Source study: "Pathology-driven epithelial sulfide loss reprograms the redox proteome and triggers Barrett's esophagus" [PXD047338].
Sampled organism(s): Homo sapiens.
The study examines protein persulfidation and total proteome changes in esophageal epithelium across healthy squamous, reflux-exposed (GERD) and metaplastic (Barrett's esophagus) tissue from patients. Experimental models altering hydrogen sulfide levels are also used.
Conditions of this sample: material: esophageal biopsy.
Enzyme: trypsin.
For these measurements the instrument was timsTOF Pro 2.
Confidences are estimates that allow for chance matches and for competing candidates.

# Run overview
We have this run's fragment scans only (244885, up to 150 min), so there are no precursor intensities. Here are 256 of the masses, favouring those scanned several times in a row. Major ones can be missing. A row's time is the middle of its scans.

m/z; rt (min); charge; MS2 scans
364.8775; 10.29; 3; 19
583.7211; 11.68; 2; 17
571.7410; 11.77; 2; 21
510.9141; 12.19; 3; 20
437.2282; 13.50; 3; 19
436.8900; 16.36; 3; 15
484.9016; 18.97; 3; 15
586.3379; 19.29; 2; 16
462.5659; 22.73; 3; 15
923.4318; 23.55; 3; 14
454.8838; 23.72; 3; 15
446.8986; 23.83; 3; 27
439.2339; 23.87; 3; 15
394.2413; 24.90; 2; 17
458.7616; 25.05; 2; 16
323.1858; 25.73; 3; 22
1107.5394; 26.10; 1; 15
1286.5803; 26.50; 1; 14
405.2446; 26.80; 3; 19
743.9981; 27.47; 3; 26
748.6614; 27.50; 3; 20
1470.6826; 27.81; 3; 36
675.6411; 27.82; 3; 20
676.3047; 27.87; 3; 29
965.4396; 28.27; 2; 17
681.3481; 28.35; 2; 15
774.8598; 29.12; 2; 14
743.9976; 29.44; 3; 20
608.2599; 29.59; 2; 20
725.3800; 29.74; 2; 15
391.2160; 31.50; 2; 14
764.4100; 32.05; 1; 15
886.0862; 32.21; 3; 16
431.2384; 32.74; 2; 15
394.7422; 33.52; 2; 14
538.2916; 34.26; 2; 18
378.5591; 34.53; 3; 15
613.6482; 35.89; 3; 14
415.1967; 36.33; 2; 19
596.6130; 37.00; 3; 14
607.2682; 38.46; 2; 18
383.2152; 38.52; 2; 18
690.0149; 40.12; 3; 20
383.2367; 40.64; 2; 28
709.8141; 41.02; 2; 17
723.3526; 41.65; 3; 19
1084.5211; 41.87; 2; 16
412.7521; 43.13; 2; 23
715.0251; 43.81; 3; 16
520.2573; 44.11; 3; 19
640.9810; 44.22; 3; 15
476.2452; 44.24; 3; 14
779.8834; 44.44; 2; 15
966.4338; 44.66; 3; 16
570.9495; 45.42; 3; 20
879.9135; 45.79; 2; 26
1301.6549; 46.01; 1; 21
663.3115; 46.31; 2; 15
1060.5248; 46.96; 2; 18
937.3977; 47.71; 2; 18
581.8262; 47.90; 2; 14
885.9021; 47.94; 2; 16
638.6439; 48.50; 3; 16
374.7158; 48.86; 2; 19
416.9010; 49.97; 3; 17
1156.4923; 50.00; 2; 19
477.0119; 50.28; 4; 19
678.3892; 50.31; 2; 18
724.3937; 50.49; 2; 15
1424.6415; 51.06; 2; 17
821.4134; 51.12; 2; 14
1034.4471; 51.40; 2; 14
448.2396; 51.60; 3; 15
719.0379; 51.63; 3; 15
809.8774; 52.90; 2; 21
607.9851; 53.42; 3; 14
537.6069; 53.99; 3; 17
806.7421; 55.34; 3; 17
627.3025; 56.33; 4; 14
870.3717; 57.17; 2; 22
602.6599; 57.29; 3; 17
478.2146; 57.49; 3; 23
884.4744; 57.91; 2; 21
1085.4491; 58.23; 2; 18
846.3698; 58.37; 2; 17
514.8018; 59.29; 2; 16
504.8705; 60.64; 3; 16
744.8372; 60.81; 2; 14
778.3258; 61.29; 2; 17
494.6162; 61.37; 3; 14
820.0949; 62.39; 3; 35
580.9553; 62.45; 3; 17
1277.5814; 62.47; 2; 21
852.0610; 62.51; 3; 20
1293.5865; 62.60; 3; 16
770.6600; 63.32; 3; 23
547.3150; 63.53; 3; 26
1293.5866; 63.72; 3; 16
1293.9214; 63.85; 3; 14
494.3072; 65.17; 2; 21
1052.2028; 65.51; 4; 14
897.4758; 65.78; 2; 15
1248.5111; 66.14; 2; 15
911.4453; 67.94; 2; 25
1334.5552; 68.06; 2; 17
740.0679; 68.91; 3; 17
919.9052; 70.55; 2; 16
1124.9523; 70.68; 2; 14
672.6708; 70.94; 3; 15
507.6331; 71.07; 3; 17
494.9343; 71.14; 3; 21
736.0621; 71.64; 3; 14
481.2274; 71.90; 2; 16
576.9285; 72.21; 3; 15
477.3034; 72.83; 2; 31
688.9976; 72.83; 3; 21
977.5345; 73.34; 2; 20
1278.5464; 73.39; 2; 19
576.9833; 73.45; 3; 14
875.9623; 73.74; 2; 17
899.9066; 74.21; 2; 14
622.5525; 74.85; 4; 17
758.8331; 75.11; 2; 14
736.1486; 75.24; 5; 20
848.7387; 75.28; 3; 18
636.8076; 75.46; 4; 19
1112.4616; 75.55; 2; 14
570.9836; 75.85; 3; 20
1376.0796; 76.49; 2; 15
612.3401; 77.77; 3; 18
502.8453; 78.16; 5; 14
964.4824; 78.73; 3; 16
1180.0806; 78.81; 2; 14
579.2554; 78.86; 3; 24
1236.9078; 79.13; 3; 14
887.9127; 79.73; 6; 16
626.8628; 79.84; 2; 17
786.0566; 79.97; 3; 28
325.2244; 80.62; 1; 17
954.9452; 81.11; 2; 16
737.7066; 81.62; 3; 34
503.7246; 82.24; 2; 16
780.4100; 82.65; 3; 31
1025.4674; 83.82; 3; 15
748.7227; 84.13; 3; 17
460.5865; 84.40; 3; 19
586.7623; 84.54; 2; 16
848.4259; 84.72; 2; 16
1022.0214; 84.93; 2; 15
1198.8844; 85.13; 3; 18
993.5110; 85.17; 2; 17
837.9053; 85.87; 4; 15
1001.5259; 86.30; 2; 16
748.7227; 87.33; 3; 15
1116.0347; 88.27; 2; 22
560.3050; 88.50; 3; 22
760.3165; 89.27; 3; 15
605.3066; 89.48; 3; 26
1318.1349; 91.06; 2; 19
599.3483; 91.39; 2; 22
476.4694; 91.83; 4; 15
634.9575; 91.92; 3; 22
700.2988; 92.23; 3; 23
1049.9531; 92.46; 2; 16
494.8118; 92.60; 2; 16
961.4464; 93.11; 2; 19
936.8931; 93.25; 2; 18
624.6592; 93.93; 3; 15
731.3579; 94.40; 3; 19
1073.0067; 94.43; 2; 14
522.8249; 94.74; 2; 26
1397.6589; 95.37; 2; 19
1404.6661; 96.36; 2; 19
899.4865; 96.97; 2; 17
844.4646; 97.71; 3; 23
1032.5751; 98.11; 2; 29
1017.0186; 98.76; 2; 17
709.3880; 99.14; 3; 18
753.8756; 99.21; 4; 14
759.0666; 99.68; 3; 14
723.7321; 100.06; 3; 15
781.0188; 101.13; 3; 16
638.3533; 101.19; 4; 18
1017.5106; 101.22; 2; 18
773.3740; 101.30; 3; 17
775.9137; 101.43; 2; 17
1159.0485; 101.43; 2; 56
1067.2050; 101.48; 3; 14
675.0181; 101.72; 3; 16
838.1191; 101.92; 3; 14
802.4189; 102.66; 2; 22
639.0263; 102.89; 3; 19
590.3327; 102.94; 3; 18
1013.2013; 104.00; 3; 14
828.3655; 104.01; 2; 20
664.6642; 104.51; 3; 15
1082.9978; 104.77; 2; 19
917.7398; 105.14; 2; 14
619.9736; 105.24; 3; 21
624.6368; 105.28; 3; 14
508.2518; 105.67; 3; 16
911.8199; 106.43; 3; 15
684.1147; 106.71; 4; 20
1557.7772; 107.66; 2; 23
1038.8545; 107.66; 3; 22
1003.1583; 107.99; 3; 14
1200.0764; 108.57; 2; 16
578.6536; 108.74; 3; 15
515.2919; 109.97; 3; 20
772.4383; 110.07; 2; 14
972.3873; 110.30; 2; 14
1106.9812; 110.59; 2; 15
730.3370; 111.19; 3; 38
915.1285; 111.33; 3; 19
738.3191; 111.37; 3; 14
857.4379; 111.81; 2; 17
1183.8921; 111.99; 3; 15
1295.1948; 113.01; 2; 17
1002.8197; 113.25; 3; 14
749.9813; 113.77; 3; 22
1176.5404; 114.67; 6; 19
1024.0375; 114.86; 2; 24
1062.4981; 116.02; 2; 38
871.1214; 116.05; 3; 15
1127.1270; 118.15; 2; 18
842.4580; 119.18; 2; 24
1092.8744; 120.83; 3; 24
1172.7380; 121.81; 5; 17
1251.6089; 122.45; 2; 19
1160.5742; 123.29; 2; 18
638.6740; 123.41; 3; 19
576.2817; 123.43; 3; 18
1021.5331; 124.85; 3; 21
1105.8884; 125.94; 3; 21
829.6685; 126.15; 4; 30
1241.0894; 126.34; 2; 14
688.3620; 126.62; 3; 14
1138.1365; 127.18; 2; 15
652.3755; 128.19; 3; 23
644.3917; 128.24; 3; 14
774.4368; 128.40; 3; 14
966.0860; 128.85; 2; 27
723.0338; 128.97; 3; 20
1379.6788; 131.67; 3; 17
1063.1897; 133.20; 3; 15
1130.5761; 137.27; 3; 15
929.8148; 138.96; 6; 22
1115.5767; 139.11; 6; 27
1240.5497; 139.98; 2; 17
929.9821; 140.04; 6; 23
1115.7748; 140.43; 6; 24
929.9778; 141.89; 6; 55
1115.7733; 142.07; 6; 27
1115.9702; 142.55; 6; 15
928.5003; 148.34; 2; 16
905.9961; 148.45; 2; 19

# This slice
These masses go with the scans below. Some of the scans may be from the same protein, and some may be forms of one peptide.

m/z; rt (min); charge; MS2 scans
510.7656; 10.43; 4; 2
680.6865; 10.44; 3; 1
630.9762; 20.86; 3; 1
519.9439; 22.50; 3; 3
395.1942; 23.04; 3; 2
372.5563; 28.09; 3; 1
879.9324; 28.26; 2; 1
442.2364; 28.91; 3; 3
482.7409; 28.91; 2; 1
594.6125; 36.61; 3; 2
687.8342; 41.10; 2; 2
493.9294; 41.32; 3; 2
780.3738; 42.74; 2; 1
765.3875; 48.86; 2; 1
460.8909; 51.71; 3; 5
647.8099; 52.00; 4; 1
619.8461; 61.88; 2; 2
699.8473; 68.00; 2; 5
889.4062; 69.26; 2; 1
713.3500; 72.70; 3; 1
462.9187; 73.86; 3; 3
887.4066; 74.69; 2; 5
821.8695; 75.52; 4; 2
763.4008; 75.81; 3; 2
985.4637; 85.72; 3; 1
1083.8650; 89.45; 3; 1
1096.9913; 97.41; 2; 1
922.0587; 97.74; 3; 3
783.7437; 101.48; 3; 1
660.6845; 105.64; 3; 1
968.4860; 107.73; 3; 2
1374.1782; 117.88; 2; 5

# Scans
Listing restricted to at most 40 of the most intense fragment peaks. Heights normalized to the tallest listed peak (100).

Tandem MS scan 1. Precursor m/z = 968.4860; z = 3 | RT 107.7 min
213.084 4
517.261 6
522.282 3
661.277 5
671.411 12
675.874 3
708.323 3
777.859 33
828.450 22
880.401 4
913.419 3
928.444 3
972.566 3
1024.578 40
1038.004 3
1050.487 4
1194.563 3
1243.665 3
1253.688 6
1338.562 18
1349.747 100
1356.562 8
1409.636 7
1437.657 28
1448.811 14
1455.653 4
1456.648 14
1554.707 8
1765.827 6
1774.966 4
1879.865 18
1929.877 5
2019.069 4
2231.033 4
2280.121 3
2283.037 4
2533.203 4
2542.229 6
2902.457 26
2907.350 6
Sequence: RSQFFEQGSSDSVVPDLPVPTISAPSR (prob. 0.60)
From: LIM domain only protein 7 (LMO7, Q8WWI1), if the peptide is right
Fragment ions:
- 213.084: int. PD
- 777.859: b14(2+)
- 828.450: y8
- 1024.578: y10
- 1338.562: b12-18
- 1349.747: y13
- 1356.562: b12
- 1437.657: b13-18
- 1448.811: y14
- 1455.653: b13
- 1554.707: b14
- 1879.865: b17
Probably co-isolated: FLVEDYDASSKNDFIGQSTIPLNSLK/3 at m/z 967.82, with y9 972.566, y16 1774.966, b17 1929.877, b20 2231.033, y23 2542.229

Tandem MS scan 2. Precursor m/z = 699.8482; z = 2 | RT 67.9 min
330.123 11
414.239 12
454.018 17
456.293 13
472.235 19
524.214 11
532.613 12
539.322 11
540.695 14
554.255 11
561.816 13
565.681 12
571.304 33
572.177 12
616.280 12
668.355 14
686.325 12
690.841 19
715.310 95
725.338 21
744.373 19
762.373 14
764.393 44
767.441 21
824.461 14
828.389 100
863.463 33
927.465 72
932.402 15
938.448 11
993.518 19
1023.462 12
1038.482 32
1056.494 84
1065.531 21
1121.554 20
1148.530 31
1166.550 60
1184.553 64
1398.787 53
Sequence: TLQEVLTM[Oxidation]EYR (prob. 0.99)
From: 3-hydroxyisobutyryl-CoA hydrolase, mitochondrial (HIBCH, Q6NVY1)
Fragment ions:
- 472.235: b4
- 571.304: b5
- 690.841: prec-18(2+)
- 715.310: y5
- 764.393: y6-64
- 767.441: b7-18
- 828.389: y6
- 927.465: y7
- 1038.482: y8-18
- 1056.494: y8
- 1166.550: y9-18
- 1184.553: y9

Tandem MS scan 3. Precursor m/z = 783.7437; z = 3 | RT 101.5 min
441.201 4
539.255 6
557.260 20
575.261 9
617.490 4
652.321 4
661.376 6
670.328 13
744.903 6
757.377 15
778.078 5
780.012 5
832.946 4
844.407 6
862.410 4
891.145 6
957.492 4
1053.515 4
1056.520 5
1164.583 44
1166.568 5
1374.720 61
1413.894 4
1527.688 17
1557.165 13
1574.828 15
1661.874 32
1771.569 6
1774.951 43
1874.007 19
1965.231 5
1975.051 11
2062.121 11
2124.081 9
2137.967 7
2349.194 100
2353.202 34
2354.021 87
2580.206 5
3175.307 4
Sequence: TGESTVLSSIPLPSDDFKGTGIK (prob. 0.90)
From: Palmdelphin (PALMD, Q9NP74)
Fragment ions:
- 557.260: b6-18
- 575.261: b6
- 670.328: b7-18
- 757.377: b8-18
- 778.078: prec-17(3+)
- 844.407: b9-18
- 862.410: b9
- 957.492: b10-18
- 1164.583: y11
- 1374.720: y13
- 1574.828: y15
- 1661.874: y16
- 1774.951: y17
- 1874.007: y18
- 1975.051: y19
- 2062.121: y20
- 2349.194: prec

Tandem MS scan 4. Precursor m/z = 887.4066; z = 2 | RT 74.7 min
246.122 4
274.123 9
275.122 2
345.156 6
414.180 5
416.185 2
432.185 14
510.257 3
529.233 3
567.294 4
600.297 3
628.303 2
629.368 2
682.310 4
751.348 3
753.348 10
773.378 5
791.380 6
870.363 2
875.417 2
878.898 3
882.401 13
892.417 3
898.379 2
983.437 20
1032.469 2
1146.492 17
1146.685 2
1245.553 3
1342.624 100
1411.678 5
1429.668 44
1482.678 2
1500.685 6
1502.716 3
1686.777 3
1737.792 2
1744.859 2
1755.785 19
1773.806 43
Sequence: SWASPVYTEADGTFSR (prob. 0.99)
From: a variant or close relative of LIM domain only protein 7 (LMO7, Q8WWI1)
Fragment ions:
- 246.122: a2
- 274.123: b2
- 345.156: b3
- 414.180: b4-18
- 432.185: b4
- 510.257: y4
- 529.233: b5
- 567.294: y5
- 628.303: b6
- 682.310: y6
- 753.348: y7
- 791.380: b7
- 878.898: prec-17(2+)
- 882.401: y8
- 892.417: b8
- 983.437: y9
- 1146.492: y10
- 1245.553: y11
- 1342.624: y12
- 1429.668: y13
- 1482.678: y14-18
- 1500.685: y14
- 1686.777: y15
- 1773.806: prec

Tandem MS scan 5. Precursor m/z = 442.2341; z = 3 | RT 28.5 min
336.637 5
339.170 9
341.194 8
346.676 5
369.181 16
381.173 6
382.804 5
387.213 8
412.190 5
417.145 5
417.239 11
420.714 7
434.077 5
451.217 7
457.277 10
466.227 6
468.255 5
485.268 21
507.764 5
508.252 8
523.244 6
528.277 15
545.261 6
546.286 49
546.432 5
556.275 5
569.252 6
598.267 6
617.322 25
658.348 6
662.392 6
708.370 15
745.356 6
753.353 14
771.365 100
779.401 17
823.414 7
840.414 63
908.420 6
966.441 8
Sequence: KEQVPS[Dehydrated]GAELER (prob. 0.40)
From: LIM domain only protein 7 (LMO7, Q8WWI1), if the peptide is right
Fragment ions:
- 369.181: b3-17
- 417.239: y3
- 420.714: y8(2+)
- 457.277: a4
- 485.268: b4
- 528.277: y4-18
- 546.286: y4
- 617.322: y5
- 708.370: b7
- 779.401: b8
- 840.414: y8

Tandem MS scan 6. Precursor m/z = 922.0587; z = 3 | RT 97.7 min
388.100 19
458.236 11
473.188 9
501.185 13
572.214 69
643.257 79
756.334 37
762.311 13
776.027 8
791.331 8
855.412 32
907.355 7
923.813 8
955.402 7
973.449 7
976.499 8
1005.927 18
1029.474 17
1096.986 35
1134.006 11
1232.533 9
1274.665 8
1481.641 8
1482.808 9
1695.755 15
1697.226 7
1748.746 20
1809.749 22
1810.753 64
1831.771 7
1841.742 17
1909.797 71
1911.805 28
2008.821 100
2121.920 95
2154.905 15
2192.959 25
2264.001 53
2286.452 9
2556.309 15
Sequence: unassigned

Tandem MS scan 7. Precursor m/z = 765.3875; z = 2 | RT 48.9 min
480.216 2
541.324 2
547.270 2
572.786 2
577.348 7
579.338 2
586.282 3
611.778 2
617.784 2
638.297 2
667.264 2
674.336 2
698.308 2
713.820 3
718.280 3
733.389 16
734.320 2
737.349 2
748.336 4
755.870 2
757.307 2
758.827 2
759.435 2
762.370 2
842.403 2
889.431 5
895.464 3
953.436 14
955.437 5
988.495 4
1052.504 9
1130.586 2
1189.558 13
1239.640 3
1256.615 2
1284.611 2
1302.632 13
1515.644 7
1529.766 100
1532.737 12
Sequence: NLLHVTDTGVGM[Oxidation]TR (prob. 0.90)
From: Endoplasmin (HSP90B1, P14625)
Fragment ions:
- 480.216: y4
- 577.348: b5
- 586.282: y11-18(2+)
- 733.389: prec-64(2+)
- 737.349: y7
- 889.431: y9-64
- 953.436: y9
- 988.495: y10-64
- 1052.504: y10
- 1189.558: y11
- 1284.611: y12-18
- 1302.632: y12
- 1529.766: prec

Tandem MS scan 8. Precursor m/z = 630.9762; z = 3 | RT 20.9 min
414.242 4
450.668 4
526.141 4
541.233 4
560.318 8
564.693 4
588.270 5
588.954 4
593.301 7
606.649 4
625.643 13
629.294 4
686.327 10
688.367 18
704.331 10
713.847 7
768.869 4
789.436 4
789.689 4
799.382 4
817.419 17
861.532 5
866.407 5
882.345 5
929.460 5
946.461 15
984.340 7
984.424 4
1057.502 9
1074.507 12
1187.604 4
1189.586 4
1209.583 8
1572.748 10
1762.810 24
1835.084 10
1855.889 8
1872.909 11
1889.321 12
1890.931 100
Sequence: KW[Trp->Kynurenin]EQQLQEEQEQKR (prob. 0.85)
From: LIM domain only protein 7 (LMO7, Q8WWI1)
Fragment ions:
- 414.242: y3-17
- 560.318: y4
- 686.327: b5-18
- 688.367: y5
- 704.331: b5
- 713.847: y11-17(2+)
- 817.419: b6
- 946.461: y7
- 1057.502: b8-17
- 1074.507: b8
- 1187.604: y9
- 1572.748: y12
- 1762.810: y13

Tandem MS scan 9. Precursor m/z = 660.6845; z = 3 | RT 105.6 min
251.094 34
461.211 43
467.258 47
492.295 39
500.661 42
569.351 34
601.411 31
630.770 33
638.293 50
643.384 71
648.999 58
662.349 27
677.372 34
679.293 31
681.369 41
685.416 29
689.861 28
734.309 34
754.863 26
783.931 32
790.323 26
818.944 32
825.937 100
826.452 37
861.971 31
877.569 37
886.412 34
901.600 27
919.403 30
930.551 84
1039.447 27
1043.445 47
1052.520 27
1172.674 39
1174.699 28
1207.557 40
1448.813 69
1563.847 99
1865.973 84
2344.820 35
Sequence: EEASDYLELDTIKNLVK (prob. 0.90)
From: Endoplasmin (HSP90B1, P14625)
Fragment ions:
- 643.384: y11(2+)
- 790.323: b7-18
- 825.937: y14(2+)
- 930.551: y8
- 1172.674: y10
- 1448.813: y12
- 1563.847: y13

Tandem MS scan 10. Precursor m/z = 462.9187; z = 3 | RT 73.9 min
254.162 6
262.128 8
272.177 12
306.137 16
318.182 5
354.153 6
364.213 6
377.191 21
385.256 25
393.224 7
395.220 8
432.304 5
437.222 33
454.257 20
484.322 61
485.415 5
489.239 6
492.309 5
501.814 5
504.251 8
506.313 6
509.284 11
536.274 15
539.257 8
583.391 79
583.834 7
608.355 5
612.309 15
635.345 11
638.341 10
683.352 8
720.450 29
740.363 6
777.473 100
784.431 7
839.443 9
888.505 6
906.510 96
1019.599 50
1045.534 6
Sequence: YGFIEGHVVIPR (prob. 0.99)
From: CD44 antigen (CD44, P16070)
Fragment ions:
- 254.162: y2-18
- 318.182: int. GFI
- 385.256: y3
- 393.224: int. GHVV
- 484.322: y4
- 583.391: y5
- 583.834: y10(2+)
- 720.450: y6
- 777.473: y7
- 888.505: y8-18
- 906.510: y8
- 1019.599: y9

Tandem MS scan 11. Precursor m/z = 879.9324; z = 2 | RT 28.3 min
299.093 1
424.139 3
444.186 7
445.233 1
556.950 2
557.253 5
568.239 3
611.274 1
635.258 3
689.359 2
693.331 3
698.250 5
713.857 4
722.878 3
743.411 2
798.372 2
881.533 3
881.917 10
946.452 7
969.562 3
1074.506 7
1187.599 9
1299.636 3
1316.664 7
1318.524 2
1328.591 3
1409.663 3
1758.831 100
Sequence: WEQQLQEEQEQKR (prob. 0.90)
From: LIM domain only protein 7 (LMO7, Q8WWI1)
Fragment ions:
- 444.186: b3
- 713.857: y11-17(2+)
- 946.452: y7
- 1074.506: y8
- 1187.599: y9
- 1328.591: b10
- 1758.831: prec

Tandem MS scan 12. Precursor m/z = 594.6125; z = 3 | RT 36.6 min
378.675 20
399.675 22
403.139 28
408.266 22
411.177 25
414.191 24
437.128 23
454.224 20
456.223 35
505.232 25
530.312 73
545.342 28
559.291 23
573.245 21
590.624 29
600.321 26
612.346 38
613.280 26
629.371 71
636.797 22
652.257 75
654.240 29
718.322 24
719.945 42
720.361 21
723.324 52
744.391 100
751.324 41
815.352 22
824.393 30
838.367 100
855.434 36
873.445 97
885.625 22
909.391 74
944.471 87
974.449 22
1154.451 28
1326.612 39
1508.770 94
Sequence: SKSM[Oxidation]SDVSAEDVQNLR (prob. 0.90)
From: LIM domain only protein 7 (LMO7, Q8WWI1)
Fragment ions:
- 411.177: b8-17(2+)
- 437.128: int. SM[Oxidation]SD
- 530.312: y4
- 612.346: y5-17
- 629.371: y5
- 652.257: b6
- 744.391: y6
- 751.324: b7
- 838.367: b8
- 855.434: y7-18
- 873.445: y7
- 909.391: b9
- 944.471: y8

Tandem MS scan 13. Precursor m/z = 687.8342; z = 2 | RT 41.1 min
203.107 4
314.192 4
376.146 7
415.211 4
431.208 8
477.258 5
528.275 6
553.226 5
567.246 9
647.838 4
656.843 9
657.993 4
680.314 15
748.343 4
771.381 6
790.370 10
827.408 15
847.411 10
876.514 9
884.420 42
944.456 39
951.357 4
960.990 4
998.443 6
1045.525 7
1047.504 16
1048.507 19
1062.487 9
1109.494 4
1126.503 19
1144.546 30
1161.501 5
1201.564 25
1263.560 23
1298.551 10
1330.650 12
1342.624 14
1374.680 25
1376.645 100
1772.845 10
Sequence: ETVTPGPNFQER (prob. 0.90)
From: Palmdelphin (PALMD, Q9NP74)
Fragment ions:
- 431.208: b4
- 528.275: b5
- 790.370: y6
- 847.411: y7
- 944.456: y8
- 1045.525: y9

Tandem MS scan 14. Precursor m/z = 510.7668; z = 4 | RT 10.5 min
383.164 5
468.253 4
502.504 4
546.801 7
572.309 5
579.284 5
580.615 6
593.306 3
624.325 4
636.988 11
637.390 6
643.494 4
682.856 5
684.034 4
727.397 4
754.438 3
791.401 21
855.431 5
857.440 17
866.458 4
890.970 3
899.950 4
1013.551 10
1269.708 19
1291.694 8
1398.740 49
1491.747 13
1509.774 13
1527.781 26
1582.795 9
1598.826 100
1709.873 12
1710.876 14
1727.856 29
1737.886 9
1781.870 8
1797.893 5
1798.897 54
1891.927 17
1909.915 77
Sequence: LQAEAEEQKRPAEEQKR (prob. 0.99)
From: LIM domain only protein 7 (LMO7, Q8WWI1)
Fragment ions:
- 791.401: y13-17(2+)
- 855.431: y14-18(2+)
- 857.440: y7
- 899.950: y15(2+)
- 1013.551: y8
- 1269.708: y10
- 1398.740: y11
- 1509.774: y12-18
- 1527.781: y12
- 1598.826: y13
- 1709.873: y14-18
- 1710.876: y14-18 13C
- 1727.856: y14
- 1781.870: y15-17
- 1798.897: y15
- 1909.915: y16-17

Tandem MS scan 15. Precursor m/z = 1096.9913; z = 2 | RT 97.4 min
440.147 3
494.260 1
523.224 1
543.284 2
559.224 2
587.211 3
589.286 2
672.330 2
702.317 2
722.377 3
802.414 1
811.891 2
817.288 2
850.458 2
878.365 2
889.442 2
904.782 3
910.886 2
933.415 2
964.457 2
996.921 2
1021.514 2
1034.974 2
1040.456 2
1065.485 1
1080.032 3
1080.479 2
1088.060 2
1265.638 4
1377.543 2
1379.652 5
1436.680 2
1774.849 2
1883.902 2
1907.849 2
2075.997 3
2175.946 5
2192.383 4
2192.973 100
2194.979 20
Sequence: YM[Oxidation]EFDLNNEGEIDLM[Oxidation]SLK (prob. 0.90)
From: Allograft inflammatory factor 1-like (AIF1L, Q9BQI0)
Fragment ions:
- 440.147: b3
- 494.260: y4
- 587.211: b4
- 722.377: y6
- 933.415: y16-17(2+)
- 1021.514: y9

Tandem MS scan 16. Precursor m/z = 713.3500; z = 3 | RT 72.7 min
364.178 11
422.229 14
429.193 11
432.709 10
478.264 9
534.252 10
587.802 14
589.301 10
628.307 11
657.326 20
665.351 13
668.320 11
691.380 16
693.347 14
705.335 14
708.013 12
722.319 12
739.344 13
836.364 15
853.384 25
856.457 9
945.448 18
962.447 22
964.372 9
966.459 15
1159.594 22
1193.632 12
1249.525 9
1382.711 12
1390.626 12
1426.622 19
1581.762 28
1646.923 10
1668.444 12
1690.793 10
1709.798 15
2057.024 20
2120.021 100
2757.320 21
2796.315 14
Sequence: EAVEKEFEPLLNW[Dioxidation]MKDK (prob. 0.20); or EAVEKEFEPLLNWM[Dioxidation]KDK (prob. 0.15)
Too few site-determining ions to place the modification firmly.
From: Endoplasmin (HSP90B1, P14625), if the peptide is right
Fragment ions (best match):
- 429.193: b4
- 534.252: int. EKEF
- 668.320: b6-18
- 722.319: y5-17
- 739.344: y5
- 836.364: y6-17
- 853.384: y6
- 962.447: b8
- 966.459: y7
- 1159.594: y9-17
- 1581.762: y12

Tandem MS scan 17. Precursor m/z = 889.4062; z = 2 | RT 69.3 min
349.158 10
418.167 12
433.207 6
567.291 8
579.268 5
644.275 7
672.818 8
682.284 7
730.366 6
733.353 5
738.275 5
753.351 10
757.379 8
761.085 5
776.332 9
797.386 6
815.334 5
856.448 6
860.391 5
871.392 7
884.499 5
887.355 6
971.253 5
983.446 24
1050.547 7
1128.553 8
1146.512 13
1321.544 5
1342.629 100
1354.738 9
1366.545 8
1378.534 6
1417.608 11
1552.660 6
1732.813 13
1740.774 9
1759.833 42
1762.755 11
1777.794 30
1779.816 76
Sequence: SW[Trp->Kynurenin]ASPVYTEADGTFSR (prob. 0.40)
From: a variant or close relative of LIM domain only protein 7 (LMO7, Q8WWI1), if the peptide is right
Fragment ions:
- 567.291: y5
- 753.351: y7
- 983.446: y9
- 1146.512: y10
- 1342.629: y12

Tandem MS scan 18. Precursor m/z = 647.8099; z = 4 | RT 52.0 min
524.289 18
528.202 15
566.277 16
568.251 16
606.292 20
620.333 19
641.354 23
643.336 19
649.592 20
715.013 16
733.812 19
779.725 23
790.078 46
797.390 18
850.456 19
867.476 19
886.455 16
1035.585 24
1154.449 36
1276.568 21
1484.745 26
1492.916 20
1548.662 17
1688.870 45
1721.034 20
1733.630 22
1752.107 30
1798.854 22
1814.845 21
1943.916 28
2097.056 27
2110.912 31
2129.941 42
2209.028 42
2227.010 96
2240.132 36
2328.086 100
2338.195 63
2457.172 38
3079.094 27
Sequence: LM[Oxidation]TPWEESNVM[Oxidation]QDKDAPSPKPR (prob. 0.90)
From: Palmdelphin (PALMD, Q9NP74)
Fragment ions:
- 850.456: y8-17
- 867.476: y8
- 1484.745: y13
- 1814.845: y16
- 1943.916: y17
- 2209.028: y19-18
- 2227.010: y19
- 2328.086: y20

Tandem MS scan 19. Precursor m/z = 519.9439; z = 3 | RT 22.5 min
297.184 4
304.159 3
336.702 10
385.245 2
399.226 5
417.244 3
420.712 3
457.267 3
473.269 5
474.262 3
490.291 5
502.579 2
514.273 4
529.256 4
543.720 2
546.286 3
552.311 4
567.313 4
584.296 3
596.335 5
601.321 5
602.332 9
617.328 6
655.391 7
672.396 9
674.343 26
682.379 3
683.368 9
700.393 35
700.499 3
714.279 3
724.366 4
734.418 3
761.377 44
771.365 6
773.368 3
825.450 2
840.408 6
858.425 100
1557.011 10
Sequence: SKKEQVPSGAELER (prob. 0.99)
From: LIM domain only protein 7 (LMO7, Q8WWI1)
Fragment ions:
- 304.159: y2
- 399.226: b7(2+)
- 417.244: y3
- 420.712: y8-18(2+)
- 473.269: b4
- 514.273: prec-17(3+)
- 529.256: y4-17
- 546.286: y4
- 584.296: b5-17
- 601.321: b5
- 617.328: y5
- 672.396: a6
- 674.343: y6
- 682.379: b6-18
- 683.368: b6-17
- 700.393: b6
- 761.377: y7
- 840.408: y8-18
- 858.425: y8

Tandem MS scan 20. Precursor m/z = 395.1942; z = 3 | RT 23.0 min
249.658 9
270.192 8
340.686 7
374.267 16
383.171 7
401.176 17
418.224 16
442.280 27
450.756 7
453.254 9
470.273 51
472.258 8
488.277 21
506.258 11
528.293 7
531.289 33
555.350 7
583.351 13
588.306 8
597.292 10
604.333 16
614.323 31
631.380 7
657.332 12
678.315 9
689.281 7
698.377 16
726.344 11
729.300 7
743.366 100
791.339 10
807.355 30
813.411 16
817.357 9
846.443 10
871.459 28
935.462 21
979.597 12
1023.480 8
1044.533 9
Sequence: TFKEM[Oxidation]LQDR (prob. 0.99)
From: LIM domain only protein 7 (LMO7, Q8WWI1)
Fragment ions:
- 401.176: y3-17
- 506.258: b4
- 531.289: y4
- 614.323: y5-64
- 678.315: y5
- 743.366: y6-64
- 807.355: y6
- 871.459: y7-64
- 935.462: y7

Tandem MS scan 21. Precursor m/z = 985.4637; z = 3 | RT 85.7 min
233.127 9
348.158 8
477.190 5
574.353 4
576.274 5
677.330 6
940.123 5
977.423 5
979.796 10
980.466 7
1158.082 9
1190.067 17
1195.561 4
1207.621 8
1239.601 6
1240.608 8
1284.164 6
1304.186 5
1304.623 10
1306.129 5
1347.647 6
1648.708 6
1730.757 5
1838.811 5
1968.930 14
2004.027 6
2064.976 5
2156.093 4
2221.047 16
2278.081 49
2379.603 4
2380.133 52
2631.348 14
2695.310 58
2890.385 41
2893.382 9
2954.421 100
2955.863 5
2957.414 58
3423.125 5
Sequence: M[Oxidation]ISEVTGGVSDTISYRDFVNM[Dioxidation]MLGKR (prob. 0.20); or M[Oxidation]ISEVTGGVSDTISYRDFVNMM[Dioxidation]LGKR (prob. 0.15)
Too few site-determining ions to place the modification firmly.
From: Allograft inflammatory factor 1-like (AIF1L, Q9BQI0), if the peptide is right
Fragment ions (best match):
- 348.158: b3
- 576.274: b5
- 979.796: prec-17(3+)
- 980.466: y16-18(2+)
- 1190.067: y21(2+)
- 1239.601: y22(2+)
- 1347.647: y24(2+)
- 2064.976: y17
- 2221.047: y19
- 2278.081: y20

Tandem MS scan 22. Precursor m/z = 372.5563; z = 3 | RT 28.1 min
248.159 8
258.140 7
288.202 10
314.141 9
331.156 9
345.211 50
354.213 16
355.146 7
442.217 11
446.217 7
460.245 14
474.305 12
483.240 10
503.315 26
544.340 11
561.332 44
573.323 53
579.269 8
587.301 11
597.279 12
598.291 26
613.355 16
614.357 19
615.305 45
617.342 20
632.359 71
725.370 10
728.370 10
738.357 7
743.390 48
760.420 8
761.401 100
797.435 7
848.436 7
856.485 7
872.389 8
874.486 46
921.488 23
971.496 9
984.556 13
Sequence: LKIEEDKLK (prob. 0.99)
From: Palmdelphin (PALMD, Q9NP74)
Fragment ions:
- 503.315: y4
- 613.355: b5
- 614.357: y5-18
- 632.359: y5
- 728.370: b6
- 743.390: y6-18
- 761.401: y6
- 856.485: b7
- 874.486: y7
- 984.556: y8-18

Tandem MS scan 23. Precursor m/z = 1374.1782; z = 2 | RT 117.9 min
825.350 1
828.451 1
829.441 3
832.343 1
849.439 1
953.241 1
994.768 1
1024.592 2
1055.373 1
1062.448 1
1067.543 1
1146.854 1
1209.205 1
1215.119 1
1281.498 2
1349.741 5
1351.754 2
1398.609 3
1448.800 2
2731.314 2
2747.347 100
Sequence: SQFFEQGSSDSVVPDLPVPTISAPSR (prob. 0.60)
From: LIM domain only protein 7 (LMO7, Q8WWI1), if the peptide is right
Fragment ions:
- 828.451: y8
- 1349.741: y13
- 1398.609: b13
- 1448.800: y14
- 2747.347: prec

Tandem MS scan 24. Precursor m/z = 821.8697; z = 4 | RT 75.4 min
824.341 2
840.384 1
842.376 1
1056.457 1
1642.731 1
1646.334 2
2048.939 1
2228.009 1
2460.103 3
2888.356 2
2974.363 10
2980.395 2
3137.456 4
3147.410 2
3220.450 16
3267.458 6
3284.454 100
Sequence: M[Oxidation]YSFDDVLEEGKRPPTM[Oxidation]TVSEASYQSER (prob. 0.60)
From: LIM domain only protein 7 (LMO7, Q8WWI1), if the peptide is right
Fragment ions:
- 840.384: y7
- 1056.457: y9
- 1642.731: prec(2+)
- 2974.363: y26
- 3137.456: y27
- 3284.454: prec

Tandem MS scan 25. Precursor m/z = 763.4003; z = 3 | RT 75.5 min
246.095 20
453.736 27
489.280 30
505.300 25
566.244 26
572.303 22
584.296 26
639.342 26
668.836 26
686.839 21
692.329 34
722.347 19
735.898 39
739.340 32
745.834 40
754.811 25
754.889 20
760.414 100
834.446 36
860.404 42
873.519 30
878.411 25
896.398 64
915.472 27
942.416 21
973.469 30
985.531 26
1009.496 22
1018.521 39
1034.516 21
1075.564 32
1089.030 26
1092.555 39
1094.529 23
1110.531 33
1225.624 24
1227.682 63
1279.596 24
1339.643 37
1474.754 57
Sequence: AVQLM[Oxidation]QQVASNGATLPSALSASK (prob. 0.60)
From: BAR/IMD domain-containing adapter protein 2 (BAIAP2, Q9UQB8), if the peptide is right
Fragment ions:
- 505.300: y5
- 760.414: y8
- 873.519: y9
- 985.531: b9

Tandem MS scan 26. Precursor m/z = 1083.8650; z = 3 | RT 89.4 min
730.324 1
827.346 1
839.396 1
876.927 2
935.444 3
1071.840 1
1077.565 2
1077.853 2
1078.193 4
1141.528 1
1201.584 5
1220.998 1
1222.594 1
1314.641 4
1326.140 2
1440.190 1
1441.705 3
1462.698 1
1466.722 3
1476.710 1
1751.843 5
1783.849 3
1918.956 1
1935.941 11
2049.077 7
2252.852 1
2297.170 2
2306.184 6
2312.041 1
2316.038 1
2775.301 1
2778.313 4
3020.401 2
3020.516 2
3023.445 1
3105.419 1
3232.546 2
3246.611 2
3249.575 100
Sequence: EVAATEEDVTRLPSPTSPFSSLSQDQAATSK (prob. 0.90)
From: LIM domain only protein 7 (LMO7, Q8WWI1)
Fragment ions:
- 730.324: b7
- 827.346: b8-18
- 935.444: y9
- 1077.853: prec-18(3+)
- 1078.193: prec-17(3+)
- 1201.584: b11
- 1222.594: y12
- 1314.641: b12
- 1440.190: y27(2+)
- 1466.722: y14
- 1751.843: y17
- 1783.849: b17
- 1935.941: y19
- 2297.170: b22-18
- 2306.184: y22
- 2778.313: y26
- 3249.575: prec

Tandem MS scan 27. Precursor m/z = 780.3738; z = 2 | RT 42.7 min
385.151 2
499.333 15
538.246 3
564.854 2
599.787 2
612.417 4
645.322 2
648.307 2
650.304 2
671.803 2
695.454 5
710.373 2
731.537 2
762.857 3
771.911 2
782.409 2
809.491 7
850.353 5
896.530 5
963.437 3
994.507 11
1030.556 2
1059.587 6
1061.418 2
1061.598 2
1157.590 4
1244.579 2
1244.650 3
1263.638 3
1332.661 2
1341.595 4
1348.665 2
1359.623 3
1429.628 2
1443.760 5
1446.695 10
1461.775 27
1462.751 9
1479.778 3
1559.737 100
Sequence: LSDSYSNT[Phospho]LPVRK (prob. 0.90); or LSDSYS[Phospho]NTLPVRK (prob. 0.05)
Too few site-determining ions to place the modification firmly.
From: BAR/IMD domain-containing adapter protein 2 (BAIAP2, Q9UQB8)
Fragment ions (best match):
- 499.333: y4
- 612.417: y5
- 671.803: y11-17(2+)
- 695.454: y6-98
- 809.491: y7-98
- 850.353: b8-98
- 896.530: y8-98
- 963.437: b9-98
- 994.507: y8
- 1059.587: y9-98
- 1061.418: b9
- 1341.595: y11-18
- 1348.665: y12-98
- 1359.623: y11
- 1429.628: y12-17
- 1559.737: prec

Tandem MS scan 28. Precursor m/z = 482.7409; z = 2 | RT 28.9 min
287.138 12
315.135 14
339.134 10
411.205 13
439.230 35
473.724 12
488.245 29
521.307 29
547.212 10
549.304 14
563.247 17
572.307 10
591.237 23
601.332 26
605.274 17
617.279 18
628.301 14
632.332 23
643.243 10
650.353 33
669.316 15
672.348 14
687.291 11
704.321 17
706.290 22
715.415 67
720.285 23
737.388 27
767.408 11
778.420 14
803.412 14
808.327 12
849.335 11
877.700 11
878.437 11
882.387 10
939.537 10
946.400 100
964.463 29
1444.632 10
Sequence: S[Dehydrated]GTSEFLNK (prob. 0.45); or SGT[Dehydrated]SEFLNK (prob. 0.40)
Too few site-determining ions to place the modification firmly.
From: Endoplasmin (HSP90B1, P14625)
Fragment ions (best match):
- 315.135: b4
- 411.205: y7-17(2+)
- 439.230: y8-18(2+)
- 521.307: y4
- 563.247: a6
- 591.237: b6
- 632.332: y5-18
- 650.353: y5
- 704.321: b7
- 737.388: y6
- 878.437: y8-17

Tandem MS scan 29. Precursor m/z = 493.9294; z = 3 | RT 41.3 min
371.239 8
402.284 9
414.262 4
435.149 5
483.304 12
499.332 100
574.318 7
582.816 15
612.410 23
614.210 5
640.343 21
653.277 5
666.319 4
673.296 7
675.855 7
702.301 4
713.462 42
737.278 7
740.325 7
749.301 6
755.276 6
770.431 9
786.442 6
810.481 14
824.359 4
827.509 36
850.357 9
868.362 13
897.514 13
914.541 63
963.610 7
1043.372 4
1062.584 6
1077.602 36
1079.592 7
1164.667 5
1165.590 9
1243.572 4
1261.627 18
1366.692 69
Against scan 27, the neutral mass is about 79.97 Da lighter. Recurring here: that scan's y4 and y5. Moved by the same mass: that scan's y8 to 914.541.
Sequence: LSDSYSNTLPVRK (prob. 0.99)
From: BAR/IMD domain-containing adapter protein 2 (BAIAP2, Q9UQB8)
Fragment ions:
- 402.284: y3
- 414.262: y7(2+)
- 499.332: y4
- 574.318: y10-17(2+)
- 582.816: y10(2+)
- 612.410: y5
- 640.343: y11(2+)
- 653.277: b6
- 713.462: y6
- 749.301: b7-18
- 810.481: y7-17
- 827.509: y7
- 850.357: b8-18
- 868.362: b8
- 897.514: y8-17
- 914.541: y8
- 1077.602: y9
- 1366.692: y12

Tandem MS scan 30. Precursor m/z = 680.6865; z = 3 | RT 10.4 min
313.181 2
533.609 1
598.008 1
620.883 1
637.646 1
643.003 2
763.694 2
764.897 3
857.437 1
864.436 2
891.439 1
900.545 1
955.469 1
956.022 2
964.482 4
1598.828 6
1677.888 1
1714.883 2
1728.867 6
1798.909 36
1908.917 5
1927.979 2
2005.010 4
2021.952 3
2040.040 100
Same neutral mass as scan 14, at another charge and at about the same time. Shared peaks include that scan's y7, y13 and y15.
Sequence: LQAEAEEQKRPAEEQKR (prob. 0.90)
From: LIM domain only protein 7 (LMO7, Q8WWI1)
Fragment ions:
- 313.181: b3
- 857.437: y7
- 864.436: y14(2+)
- 891.439: y15-17(2+)
- 955.469: y16-17(2+)
- 1598.828: y13
- 1798.909: y15
- 1908.917: y16-18
- 2040.040: prec

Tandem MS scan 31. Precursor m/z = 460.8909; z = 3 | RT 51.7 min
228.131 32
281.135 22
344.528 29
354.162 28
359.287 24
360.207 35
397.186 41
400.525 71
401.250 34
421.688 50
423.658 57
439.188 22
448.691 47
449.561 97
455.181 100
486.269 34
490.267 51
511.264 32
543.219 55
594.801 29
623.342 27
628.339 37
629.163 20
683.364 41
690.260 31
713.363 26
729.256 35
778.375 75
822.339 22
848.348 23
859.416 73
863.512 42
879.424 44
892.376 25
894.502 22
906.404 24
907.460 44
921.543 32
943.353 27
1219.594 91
Sequence: unknown

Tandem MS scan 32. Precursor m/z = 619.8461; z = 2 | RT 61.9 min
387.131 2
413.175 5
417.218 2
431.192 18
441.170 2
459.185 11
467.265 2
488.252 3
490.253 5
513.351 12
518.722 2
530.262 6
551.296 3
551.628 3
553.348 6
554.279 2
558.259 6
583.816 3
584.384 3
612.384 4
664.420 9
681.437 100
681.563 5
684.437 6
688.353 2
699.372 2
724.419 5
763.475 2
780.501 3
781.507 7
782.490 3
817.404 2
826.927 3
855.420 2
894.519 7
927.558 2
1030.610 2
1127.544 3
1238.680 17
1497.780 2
Sequence: [Gln->pyro-Glu]-QPSYVPAPLRK (prob. 0.99)
From: LIM domain only protein 7 (LMO7, Q8WWI1)
Fragment ions:
- 431.192: a4
- 441.170: b4-18
- 459.185: b4
- 513.351: y4
- 530.262: a5
- 558.259: b5
- 584.384: y5
- 664.420: y6-17
- 681.437: y6
- 763.475: y7-17
- 780.501: y7
- 1030.610: y9
- 1238.680: prec

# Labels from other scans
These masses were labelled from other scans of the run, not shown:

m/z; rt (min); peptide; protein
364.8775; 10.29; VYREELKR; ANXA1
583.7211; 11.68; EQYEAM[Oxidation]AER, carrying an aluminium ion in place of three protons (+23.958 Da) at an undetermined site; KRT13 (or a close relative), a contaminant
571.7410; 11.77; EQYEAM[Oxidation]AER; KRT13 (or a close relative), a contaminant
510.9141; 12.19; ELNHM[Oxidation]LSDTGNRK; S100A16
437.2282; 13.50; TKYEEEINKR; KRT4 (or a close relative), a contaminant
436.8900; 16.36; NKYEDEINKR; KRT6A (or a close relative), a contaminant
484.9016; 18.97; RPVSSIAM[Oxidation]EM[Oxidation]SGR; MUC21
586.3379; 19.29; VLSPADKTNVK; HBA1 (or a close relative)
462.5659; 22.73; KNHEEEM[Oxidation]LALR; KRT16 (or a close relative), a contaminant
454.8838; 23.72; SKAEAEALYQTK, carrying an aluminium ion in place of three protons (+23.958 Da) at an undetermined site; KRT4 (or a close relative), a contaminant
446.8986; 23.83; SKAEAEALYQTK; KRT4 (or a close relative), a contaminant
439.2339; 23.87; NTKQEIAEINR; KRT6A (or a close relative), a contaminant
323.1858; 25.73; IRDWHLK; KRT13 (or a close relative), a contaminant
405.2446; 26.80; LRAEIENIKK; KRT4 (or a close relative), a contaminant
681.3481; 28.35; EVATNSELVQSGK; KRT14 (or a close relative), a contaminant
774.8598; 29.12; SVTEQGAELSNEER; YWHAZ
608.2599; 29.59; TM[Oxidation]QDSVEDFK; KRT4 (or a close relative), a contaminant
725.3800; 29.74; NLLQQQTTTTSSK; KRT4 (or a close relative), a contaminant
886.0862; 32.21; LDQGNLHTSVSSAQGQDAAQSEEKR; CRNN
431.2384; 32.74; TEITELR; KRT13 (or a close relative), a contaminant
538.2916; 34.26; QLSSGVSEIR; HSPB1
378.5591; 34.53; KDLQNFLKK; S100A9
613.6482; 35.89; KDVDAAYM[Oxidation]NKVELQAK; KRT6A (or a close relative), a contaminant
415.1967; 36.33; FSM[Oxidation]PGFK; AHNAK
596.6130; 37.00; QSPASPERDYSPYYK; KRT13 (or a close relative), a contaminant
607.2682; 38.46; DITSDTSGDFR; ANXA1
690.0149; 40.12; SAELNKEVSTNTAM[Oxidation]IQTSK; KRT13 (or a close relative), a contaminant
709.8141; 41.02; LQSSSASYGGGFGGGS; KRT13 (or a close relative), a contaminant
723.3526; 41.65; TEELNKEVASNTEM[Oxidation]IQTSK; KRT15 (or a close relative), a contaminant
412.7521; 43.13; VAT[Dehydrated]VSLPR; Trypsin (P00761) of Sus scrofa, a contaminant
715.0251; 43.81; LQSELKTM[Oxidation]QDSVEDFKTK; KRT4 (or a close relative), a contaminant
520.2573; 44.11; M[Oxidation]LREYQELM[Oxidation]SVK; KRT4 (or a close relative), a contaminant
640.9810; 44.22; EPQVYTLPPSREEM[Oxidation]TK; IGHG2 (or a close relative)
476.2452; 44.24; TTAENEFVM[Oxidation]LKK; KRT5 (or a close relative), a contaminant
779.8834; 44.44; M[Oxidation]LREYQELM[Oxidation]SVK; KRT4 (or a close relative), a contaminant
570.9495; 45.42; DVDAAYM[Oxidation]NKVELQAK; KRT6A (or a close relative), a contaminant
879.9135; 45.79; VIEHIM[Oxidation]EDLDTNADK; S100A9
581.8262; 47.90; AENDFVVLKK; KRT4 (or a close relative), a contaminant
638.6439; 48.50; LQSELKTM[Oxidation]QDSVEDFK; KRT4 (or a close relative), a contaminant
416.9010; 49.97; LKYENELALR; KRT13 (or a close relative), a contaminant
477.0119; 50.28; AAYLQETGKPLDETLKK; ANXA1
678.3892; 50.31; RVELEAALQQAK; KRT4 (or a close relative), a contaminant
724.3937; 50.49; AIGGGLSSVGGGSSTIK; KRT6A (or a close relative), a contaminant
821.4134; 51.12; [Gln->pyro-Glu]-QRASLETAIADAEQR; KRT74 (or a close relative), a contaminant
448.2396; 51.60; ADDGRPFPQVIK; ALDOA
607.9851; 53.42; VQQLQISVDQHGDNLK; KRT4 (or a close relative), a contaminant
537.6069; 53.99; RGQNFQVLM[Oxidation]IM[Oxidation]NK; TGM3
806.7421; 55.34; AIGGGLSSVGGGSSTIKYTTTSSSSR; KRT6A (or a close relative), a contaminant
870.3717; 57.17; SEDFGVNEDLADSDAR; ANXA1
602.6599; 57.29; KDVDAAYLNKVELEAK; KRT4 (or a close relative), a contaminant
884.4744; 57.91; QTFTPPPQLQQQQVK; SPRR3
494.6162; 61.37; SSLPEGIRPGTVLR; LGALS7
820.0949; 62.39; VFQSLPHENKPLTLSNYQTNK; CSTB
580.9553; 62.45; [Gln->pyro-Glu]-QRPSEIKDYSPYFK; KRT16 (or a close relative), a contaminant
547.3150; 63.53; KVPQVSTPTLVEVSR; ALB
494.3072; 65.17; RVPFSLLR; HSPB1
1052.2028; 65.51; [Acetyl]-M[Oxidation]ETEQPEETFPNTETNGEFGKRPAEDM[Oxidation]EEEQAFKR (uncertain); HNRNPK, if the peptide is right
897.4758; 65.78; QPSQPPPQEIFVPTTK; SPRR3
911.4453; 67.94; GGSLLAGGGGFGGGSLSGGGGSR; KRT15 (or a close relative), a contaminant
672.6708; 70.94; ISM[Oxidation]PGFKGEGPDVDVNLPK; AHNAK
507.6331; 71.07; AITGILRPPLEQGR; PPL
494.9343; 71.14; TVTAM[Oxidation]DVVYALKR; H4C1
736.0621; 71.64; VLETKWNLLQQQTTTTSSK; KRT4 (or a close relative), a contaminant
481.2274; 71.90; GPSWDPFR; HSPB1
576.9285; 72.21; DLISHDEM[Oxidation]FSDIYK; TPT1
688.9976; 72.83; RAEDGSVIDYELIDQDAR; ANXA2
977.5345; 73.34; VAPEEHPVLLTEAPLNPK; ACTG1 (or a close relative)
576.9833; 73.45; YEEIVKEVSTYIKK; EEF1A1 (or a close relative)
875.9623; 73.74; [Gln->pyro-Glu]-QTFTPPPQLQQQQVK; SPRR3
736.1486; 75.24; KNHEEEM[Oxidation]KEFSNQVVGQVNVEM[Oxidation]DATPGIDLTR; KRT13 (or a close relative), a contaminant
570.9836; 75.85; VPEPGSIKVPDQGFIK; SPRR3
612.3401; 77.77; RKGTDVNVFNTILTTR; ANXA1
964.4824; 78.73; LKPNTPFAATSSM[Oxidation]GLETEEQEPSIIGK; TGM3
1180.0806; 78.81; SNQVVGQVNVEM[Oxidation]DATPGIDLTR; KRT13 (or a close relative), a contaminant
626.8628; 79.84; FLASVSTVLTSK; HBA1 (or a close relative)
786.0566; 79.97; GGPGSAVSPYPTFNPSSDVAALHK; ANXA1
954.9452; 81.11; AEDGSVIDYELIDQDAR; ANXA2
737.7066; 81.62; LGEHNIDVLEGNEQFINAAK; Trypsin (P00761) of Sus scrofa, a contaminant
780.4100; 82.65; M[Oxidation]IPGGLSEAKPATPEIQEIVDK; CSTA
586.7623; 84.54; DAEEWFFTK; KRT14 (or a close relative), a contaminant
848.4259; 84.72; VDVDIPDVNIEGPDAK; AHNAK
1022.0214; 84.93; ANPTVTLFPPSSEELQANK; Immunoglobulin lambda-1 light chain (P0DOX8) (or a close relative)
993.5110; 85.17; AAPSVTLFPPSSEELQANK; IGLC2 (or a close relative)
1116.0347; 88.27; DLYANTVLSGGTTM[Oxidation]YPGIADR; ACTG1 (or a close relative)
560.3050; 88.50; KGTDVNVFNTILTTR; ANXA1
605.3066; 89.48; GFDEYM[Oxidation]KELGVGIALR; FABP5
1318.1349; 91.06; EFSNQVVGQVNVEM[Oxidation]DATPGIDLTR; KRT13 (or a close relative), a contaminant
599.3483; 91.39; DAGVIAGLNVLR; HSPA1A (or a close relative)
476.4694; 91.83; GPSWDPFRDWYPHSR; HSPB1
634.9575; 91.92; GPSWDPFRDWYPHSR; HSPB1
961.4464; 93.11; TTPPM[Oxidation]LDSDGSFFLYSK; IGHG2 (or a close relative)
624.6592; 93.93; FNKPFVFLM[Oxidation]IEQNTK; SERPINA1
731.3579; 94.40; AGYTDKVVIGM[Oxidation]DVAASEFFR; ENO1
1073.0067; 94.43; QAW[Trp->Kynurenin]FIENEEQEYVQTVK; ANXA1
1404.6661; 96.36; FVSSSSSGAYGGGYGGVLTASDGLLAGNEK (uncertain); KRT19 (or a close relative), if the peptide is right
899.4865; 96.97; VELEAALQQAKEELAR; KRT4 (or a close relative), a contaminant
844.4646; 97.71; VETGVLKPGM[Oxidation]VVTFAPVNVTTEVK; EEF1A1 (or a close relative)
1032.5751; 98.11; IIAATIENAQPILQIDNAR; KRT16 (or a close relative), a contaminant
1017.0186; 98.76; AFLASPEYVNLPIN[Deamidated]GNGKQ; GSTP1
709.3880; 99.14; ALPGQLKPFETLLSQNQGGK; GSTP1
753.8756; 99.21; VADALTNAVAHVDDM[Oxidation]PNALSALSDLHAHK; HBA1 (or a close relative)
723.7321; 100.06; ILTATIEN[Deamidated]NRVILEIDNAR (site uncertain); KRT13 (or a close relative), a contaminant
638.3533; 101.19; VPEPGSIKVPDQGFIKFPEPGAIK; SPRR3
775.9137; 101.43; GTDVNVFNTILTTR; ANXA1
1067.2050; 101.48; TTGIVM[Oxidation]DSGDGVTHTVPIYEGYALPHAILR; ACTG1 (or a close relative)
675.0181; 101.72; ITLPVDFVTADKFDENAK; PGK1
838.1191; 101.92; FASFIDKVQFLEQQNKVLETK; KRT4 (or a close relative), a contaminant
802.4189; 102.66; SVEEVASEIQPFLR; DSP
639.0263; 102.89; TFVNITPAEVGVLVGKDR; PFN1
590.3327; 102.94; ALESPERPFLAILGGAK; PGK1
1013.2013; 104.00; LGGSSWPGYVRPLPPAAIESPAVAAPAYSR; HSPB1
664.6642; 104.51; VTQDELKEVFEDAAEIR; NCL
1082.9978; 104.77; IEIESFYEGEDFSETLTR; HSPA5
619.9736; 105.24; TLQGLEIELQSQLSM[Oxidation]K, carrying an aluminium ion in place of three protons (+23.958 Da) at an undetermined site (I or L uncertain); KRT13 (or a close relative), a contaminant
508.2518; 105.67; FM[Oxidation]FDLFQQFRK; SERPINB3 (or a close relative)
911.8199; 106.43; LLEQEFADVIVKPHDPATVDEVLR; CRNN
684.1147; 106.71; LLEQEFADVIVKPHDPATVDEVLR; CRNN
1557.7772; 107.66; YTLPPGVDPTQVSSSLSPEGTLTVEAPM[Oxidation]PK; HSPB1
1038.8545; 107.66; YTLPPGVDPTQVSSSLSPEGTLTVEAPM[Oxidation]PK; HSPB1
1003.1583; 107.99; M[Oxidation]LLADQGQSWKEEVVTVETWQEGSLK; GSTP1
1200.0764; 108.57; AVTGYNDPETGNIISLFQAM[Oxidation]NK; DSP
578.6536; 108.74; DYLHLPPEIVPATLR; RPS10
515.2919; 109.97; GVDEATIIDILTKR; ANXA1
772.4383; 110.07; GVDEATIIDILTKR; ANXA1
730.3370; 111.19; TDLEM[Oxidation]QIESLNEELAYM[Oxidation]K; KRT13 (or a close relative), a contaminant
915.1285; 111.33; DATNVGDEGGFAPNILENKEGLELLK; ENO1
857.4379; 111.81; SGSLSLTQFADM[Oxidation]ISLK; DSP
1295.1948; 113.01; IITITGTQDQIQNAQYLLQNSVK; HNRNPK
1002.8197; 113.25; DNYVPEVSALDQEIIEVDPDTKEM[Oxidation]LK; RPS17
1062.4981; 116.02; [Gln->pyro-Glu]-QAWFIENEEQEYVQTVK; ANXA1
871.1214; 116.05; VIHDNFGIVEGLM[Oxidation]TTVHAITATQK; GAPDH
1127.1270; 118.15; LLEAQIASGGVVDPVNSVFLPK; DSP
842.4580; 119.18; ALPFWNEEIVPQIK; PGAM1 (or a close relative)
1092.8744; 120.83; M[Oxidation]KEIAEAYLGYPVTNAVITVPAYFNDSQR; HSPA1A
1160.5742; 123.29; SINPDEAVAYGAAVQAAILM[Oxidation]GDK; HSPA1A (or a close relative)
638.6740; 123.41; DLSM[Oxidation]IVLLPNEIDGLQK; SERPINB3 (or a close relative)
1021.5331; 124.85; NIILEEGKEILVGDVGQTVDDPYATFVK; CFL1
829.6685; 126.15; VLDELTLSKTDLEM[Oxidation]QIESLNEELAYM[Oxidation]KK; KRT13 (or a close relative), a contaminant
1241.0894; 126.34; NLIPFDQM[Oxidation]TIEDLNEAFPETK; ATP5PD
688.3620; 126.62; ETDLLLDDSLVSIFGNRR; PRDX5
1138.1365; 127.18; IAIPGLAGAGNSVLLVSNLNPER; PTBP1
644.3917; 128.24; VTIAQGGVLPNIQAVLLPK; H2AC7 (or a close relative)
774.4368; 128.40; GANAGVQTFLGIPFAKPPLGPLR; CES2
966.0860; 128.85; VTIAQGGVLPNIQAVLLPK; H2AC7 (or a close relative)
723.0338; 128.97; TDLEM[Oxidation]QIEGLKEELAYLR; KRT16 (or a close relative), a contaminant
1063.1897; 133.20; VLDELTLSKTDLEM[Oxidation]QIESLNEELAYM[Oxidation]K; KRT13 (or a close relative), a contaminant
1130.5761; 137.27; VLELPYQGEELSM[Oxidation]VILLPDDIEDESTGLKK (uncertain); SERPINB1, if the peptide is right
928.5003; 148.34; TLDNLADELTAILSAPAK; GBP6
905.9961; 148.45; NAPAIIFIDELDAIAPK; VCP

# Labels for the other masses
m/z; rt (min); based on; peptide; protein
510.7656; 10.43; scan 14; LQAEAEEQKRPAEEQKR; LMO7
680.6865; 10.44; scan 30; LQAEAEEQKRPAEEQKR; LMO7
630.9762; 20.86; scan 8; KW[Trp->Kynurenin]EQQLQEEQEQKR; LMO7
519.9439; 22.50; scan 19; SKKEQVPSGAELER; LMO7
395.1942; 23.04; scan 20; TFKEM[Oxidation]LQDR; LMO7
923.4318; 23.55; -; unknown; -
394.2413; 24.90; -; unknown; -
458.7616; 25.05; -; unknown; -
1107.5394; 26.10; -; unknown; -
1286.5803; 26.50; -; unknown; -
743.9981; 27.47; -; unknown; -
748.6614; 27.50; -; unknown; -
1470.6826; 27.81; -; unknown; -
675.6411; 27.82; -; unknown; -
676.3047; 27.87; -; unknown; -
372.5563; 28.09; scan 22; LKIEEDKLK; PALMD
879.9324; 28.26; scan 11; WEQQLQEEQEQKR; LMO7
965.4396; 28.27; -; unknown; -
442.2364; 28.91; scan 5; KEQVPS[Dehydrated]GAELER (only a guess); LMO7, if the peptide is right
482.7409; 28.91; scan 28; S[Dehydrated]GTSEFLNK (site uncertain); HSP90B1
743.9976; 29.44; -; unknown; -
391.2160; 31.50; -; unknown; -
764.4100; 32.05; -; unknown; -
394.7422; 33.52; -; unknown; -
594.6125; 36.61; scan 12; SKSM[Oxidation]SDVSAEDVQNLR; LMO7
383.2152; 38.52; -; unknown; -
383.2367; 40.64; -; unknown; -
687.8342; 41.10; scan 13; ETVTPGPNFQER; PALMD
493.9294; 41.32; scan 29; LSDSYSNTLPVRK; BAIAP2
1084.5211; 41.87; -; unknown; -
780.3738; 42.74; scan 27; LSDSYSNT[Phospho]LPVRK (site uncertain); BAIAP2
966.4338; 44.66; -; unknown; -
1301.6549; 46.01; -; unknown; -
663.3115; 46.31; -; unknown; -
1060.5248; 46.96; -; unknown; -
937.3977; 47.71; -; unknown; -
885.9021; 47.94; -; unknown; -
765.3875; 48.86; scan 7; NLLHVTDTGVGM[Oxidation]TR; HSP90B1
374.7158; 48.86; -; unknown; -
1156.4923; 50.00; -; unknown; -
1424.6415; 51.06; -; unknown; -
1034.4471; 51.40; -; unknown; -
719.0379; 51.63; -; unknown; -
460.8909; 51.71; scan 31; unknown; -
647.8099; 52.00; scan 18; LM[Oxidation]TPWEESNVM[Oxidation]QDKDAPSPKPR; PALMD
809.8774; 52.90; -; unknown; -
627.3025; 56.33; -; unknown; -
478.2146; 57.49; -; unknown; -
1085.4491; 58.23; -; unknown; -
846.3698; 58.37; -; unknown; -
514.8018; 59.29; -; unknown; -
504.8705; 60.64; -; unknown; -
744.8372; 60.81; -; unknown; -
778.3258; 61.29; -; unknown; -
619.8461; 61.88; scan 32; [Gln->pyro-Glu]-QPSYVPAPLRK; LMO7
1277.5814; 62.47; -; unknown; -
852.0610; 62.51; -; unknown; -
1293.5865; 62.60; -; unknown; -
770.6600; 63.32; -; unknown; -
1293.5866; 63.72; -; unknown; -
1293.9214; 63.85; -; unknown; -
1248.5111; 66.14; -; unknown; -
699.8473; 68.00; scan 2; TLQEVLTM[Oxidation]EYR; HIBCH
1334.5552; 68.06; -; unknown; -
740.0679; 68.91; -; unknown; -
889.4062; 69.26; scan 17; SW[Trp->Kynurenin]ASPVYTEADGTFSR (only a guess); a variant or close relative of LMO7, if the peptide is right
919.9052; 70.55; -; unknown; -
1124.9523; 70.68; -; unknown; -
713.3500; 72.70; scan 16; EAVEKEFEPLLNW[Dioxidation]MKDK (only a guess); HSP90B1, if the peptide is right
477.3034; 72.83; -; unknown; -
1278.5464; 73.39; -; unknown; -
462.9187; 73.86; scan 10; YGFIEGHVVIPR; CD44
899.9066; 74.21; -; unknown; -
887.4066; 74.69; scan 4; SWASPVYTEADGTFSR; a variant or close relative of LMO7
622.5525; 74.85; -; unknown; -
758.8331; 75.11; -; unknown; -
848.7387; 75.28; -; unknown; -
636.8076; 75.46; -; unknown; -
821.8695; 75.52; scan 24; M[Oxidation]YSFDDVLEEGKRPPTM[Oxidation]TVSEASYQSER (uncertain); LMO7, if the peptide is right
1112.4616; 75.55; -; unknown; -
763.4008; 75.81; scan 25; AVQLM[Oxidation]QQVASNGATLPSALSASK (uncertain); BAIAP2, if the peptide is right
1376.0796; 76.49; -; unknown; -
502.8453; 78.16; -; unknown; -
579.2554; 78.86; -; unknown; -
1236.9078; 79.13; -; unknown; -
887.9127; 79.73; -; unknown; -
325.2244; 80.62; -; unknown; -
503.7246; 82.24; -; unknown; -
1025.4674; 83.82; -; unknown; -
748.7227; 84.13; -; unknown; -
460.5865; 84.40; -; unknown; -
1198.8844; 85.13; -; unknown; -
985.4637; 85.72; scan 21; M[Oxidation]ISEVTGGVSDTISYRDFVNM[Dioxidation]MLGKR (only a guess); AIF1L, if the peptide is right
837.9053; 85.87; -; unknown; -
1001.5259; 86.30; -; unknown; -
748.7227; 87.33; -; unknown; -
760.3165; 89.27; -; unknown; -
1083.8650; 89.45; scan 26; EVAATEEDVTRLPSPTSPFSSLSQDQAATSK; LMO7
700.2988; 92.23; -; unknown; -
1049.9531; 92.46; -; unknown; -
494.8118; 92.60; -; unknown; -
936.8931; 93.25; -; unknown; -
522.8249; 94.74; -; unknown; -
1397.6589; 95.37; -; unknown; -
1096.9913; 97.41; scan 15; YM[Oxidation]EFDLNNEGEIDLM[Oxidation]SLK; AIF1L
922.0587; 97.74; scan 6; unknown; -
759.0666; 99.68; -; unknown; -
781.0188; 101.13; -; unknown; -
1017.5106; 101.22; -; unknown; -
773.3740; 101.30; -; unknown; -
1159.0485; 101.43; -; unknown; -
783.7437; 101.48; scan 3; TGESTVLSSIPLPSDDFKGTGIK; PALMD
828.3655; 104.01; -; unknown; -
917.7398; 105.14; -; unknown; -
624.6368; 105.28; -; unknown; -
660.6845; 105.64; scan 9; EEASDYLELDTIKNLVK; HSP90B1
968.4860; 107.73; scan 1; RSQFFEQGSSDSVVPDLPVPTISAPSR (uncertain); LMO7, if the peptide is right
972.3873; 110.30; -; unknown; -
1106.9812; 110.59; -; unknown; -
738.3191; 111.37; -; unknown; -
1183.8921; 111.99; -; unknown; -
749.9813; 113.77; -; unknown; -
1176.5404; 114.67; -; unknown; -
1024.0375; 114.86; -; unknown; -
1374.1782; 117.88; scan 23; SQFFEQGSSDSVVPDLPVPTISAPSR (uncertain); LMO7, if the peptide is right
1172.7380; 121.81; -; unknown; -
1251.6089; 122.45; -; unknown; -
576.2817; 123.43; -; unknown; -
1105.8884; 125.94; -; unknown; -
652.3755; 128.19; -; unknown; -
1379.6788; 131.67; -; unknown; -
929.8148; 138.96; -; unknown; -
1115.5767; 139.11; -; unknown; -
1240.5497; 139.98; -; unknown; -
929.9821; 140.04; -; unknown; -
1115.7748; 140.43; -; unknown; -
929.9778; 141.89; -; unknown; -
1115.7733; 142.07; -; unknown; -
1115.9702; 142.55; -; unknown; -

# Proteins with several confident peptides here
- Scans 3, 13, 18 and 22: 4 peptides of Palmdelphin (PALMD, Q9NP74). These scans cover residues 29-37, 186-208, 275-286 and 347-368 of its 551 residues.
- Scans 4, 8, 11, 12, 14, 19, 20, 26, 30 and 32: 9 peptides of LIM domain only protein 7 (LMO7, Q8WWI1) or of its close relatives. Scans 1, 5, 17, 23 and 24 may belong here too.
- Scans 7, 9 and 28: 3 peptides of Endoplasmin (HSP90B1, P14625). These scans cover residues 143-156, 169-177 and 253-269 of its 803 residues. Scan 16 may belong here too.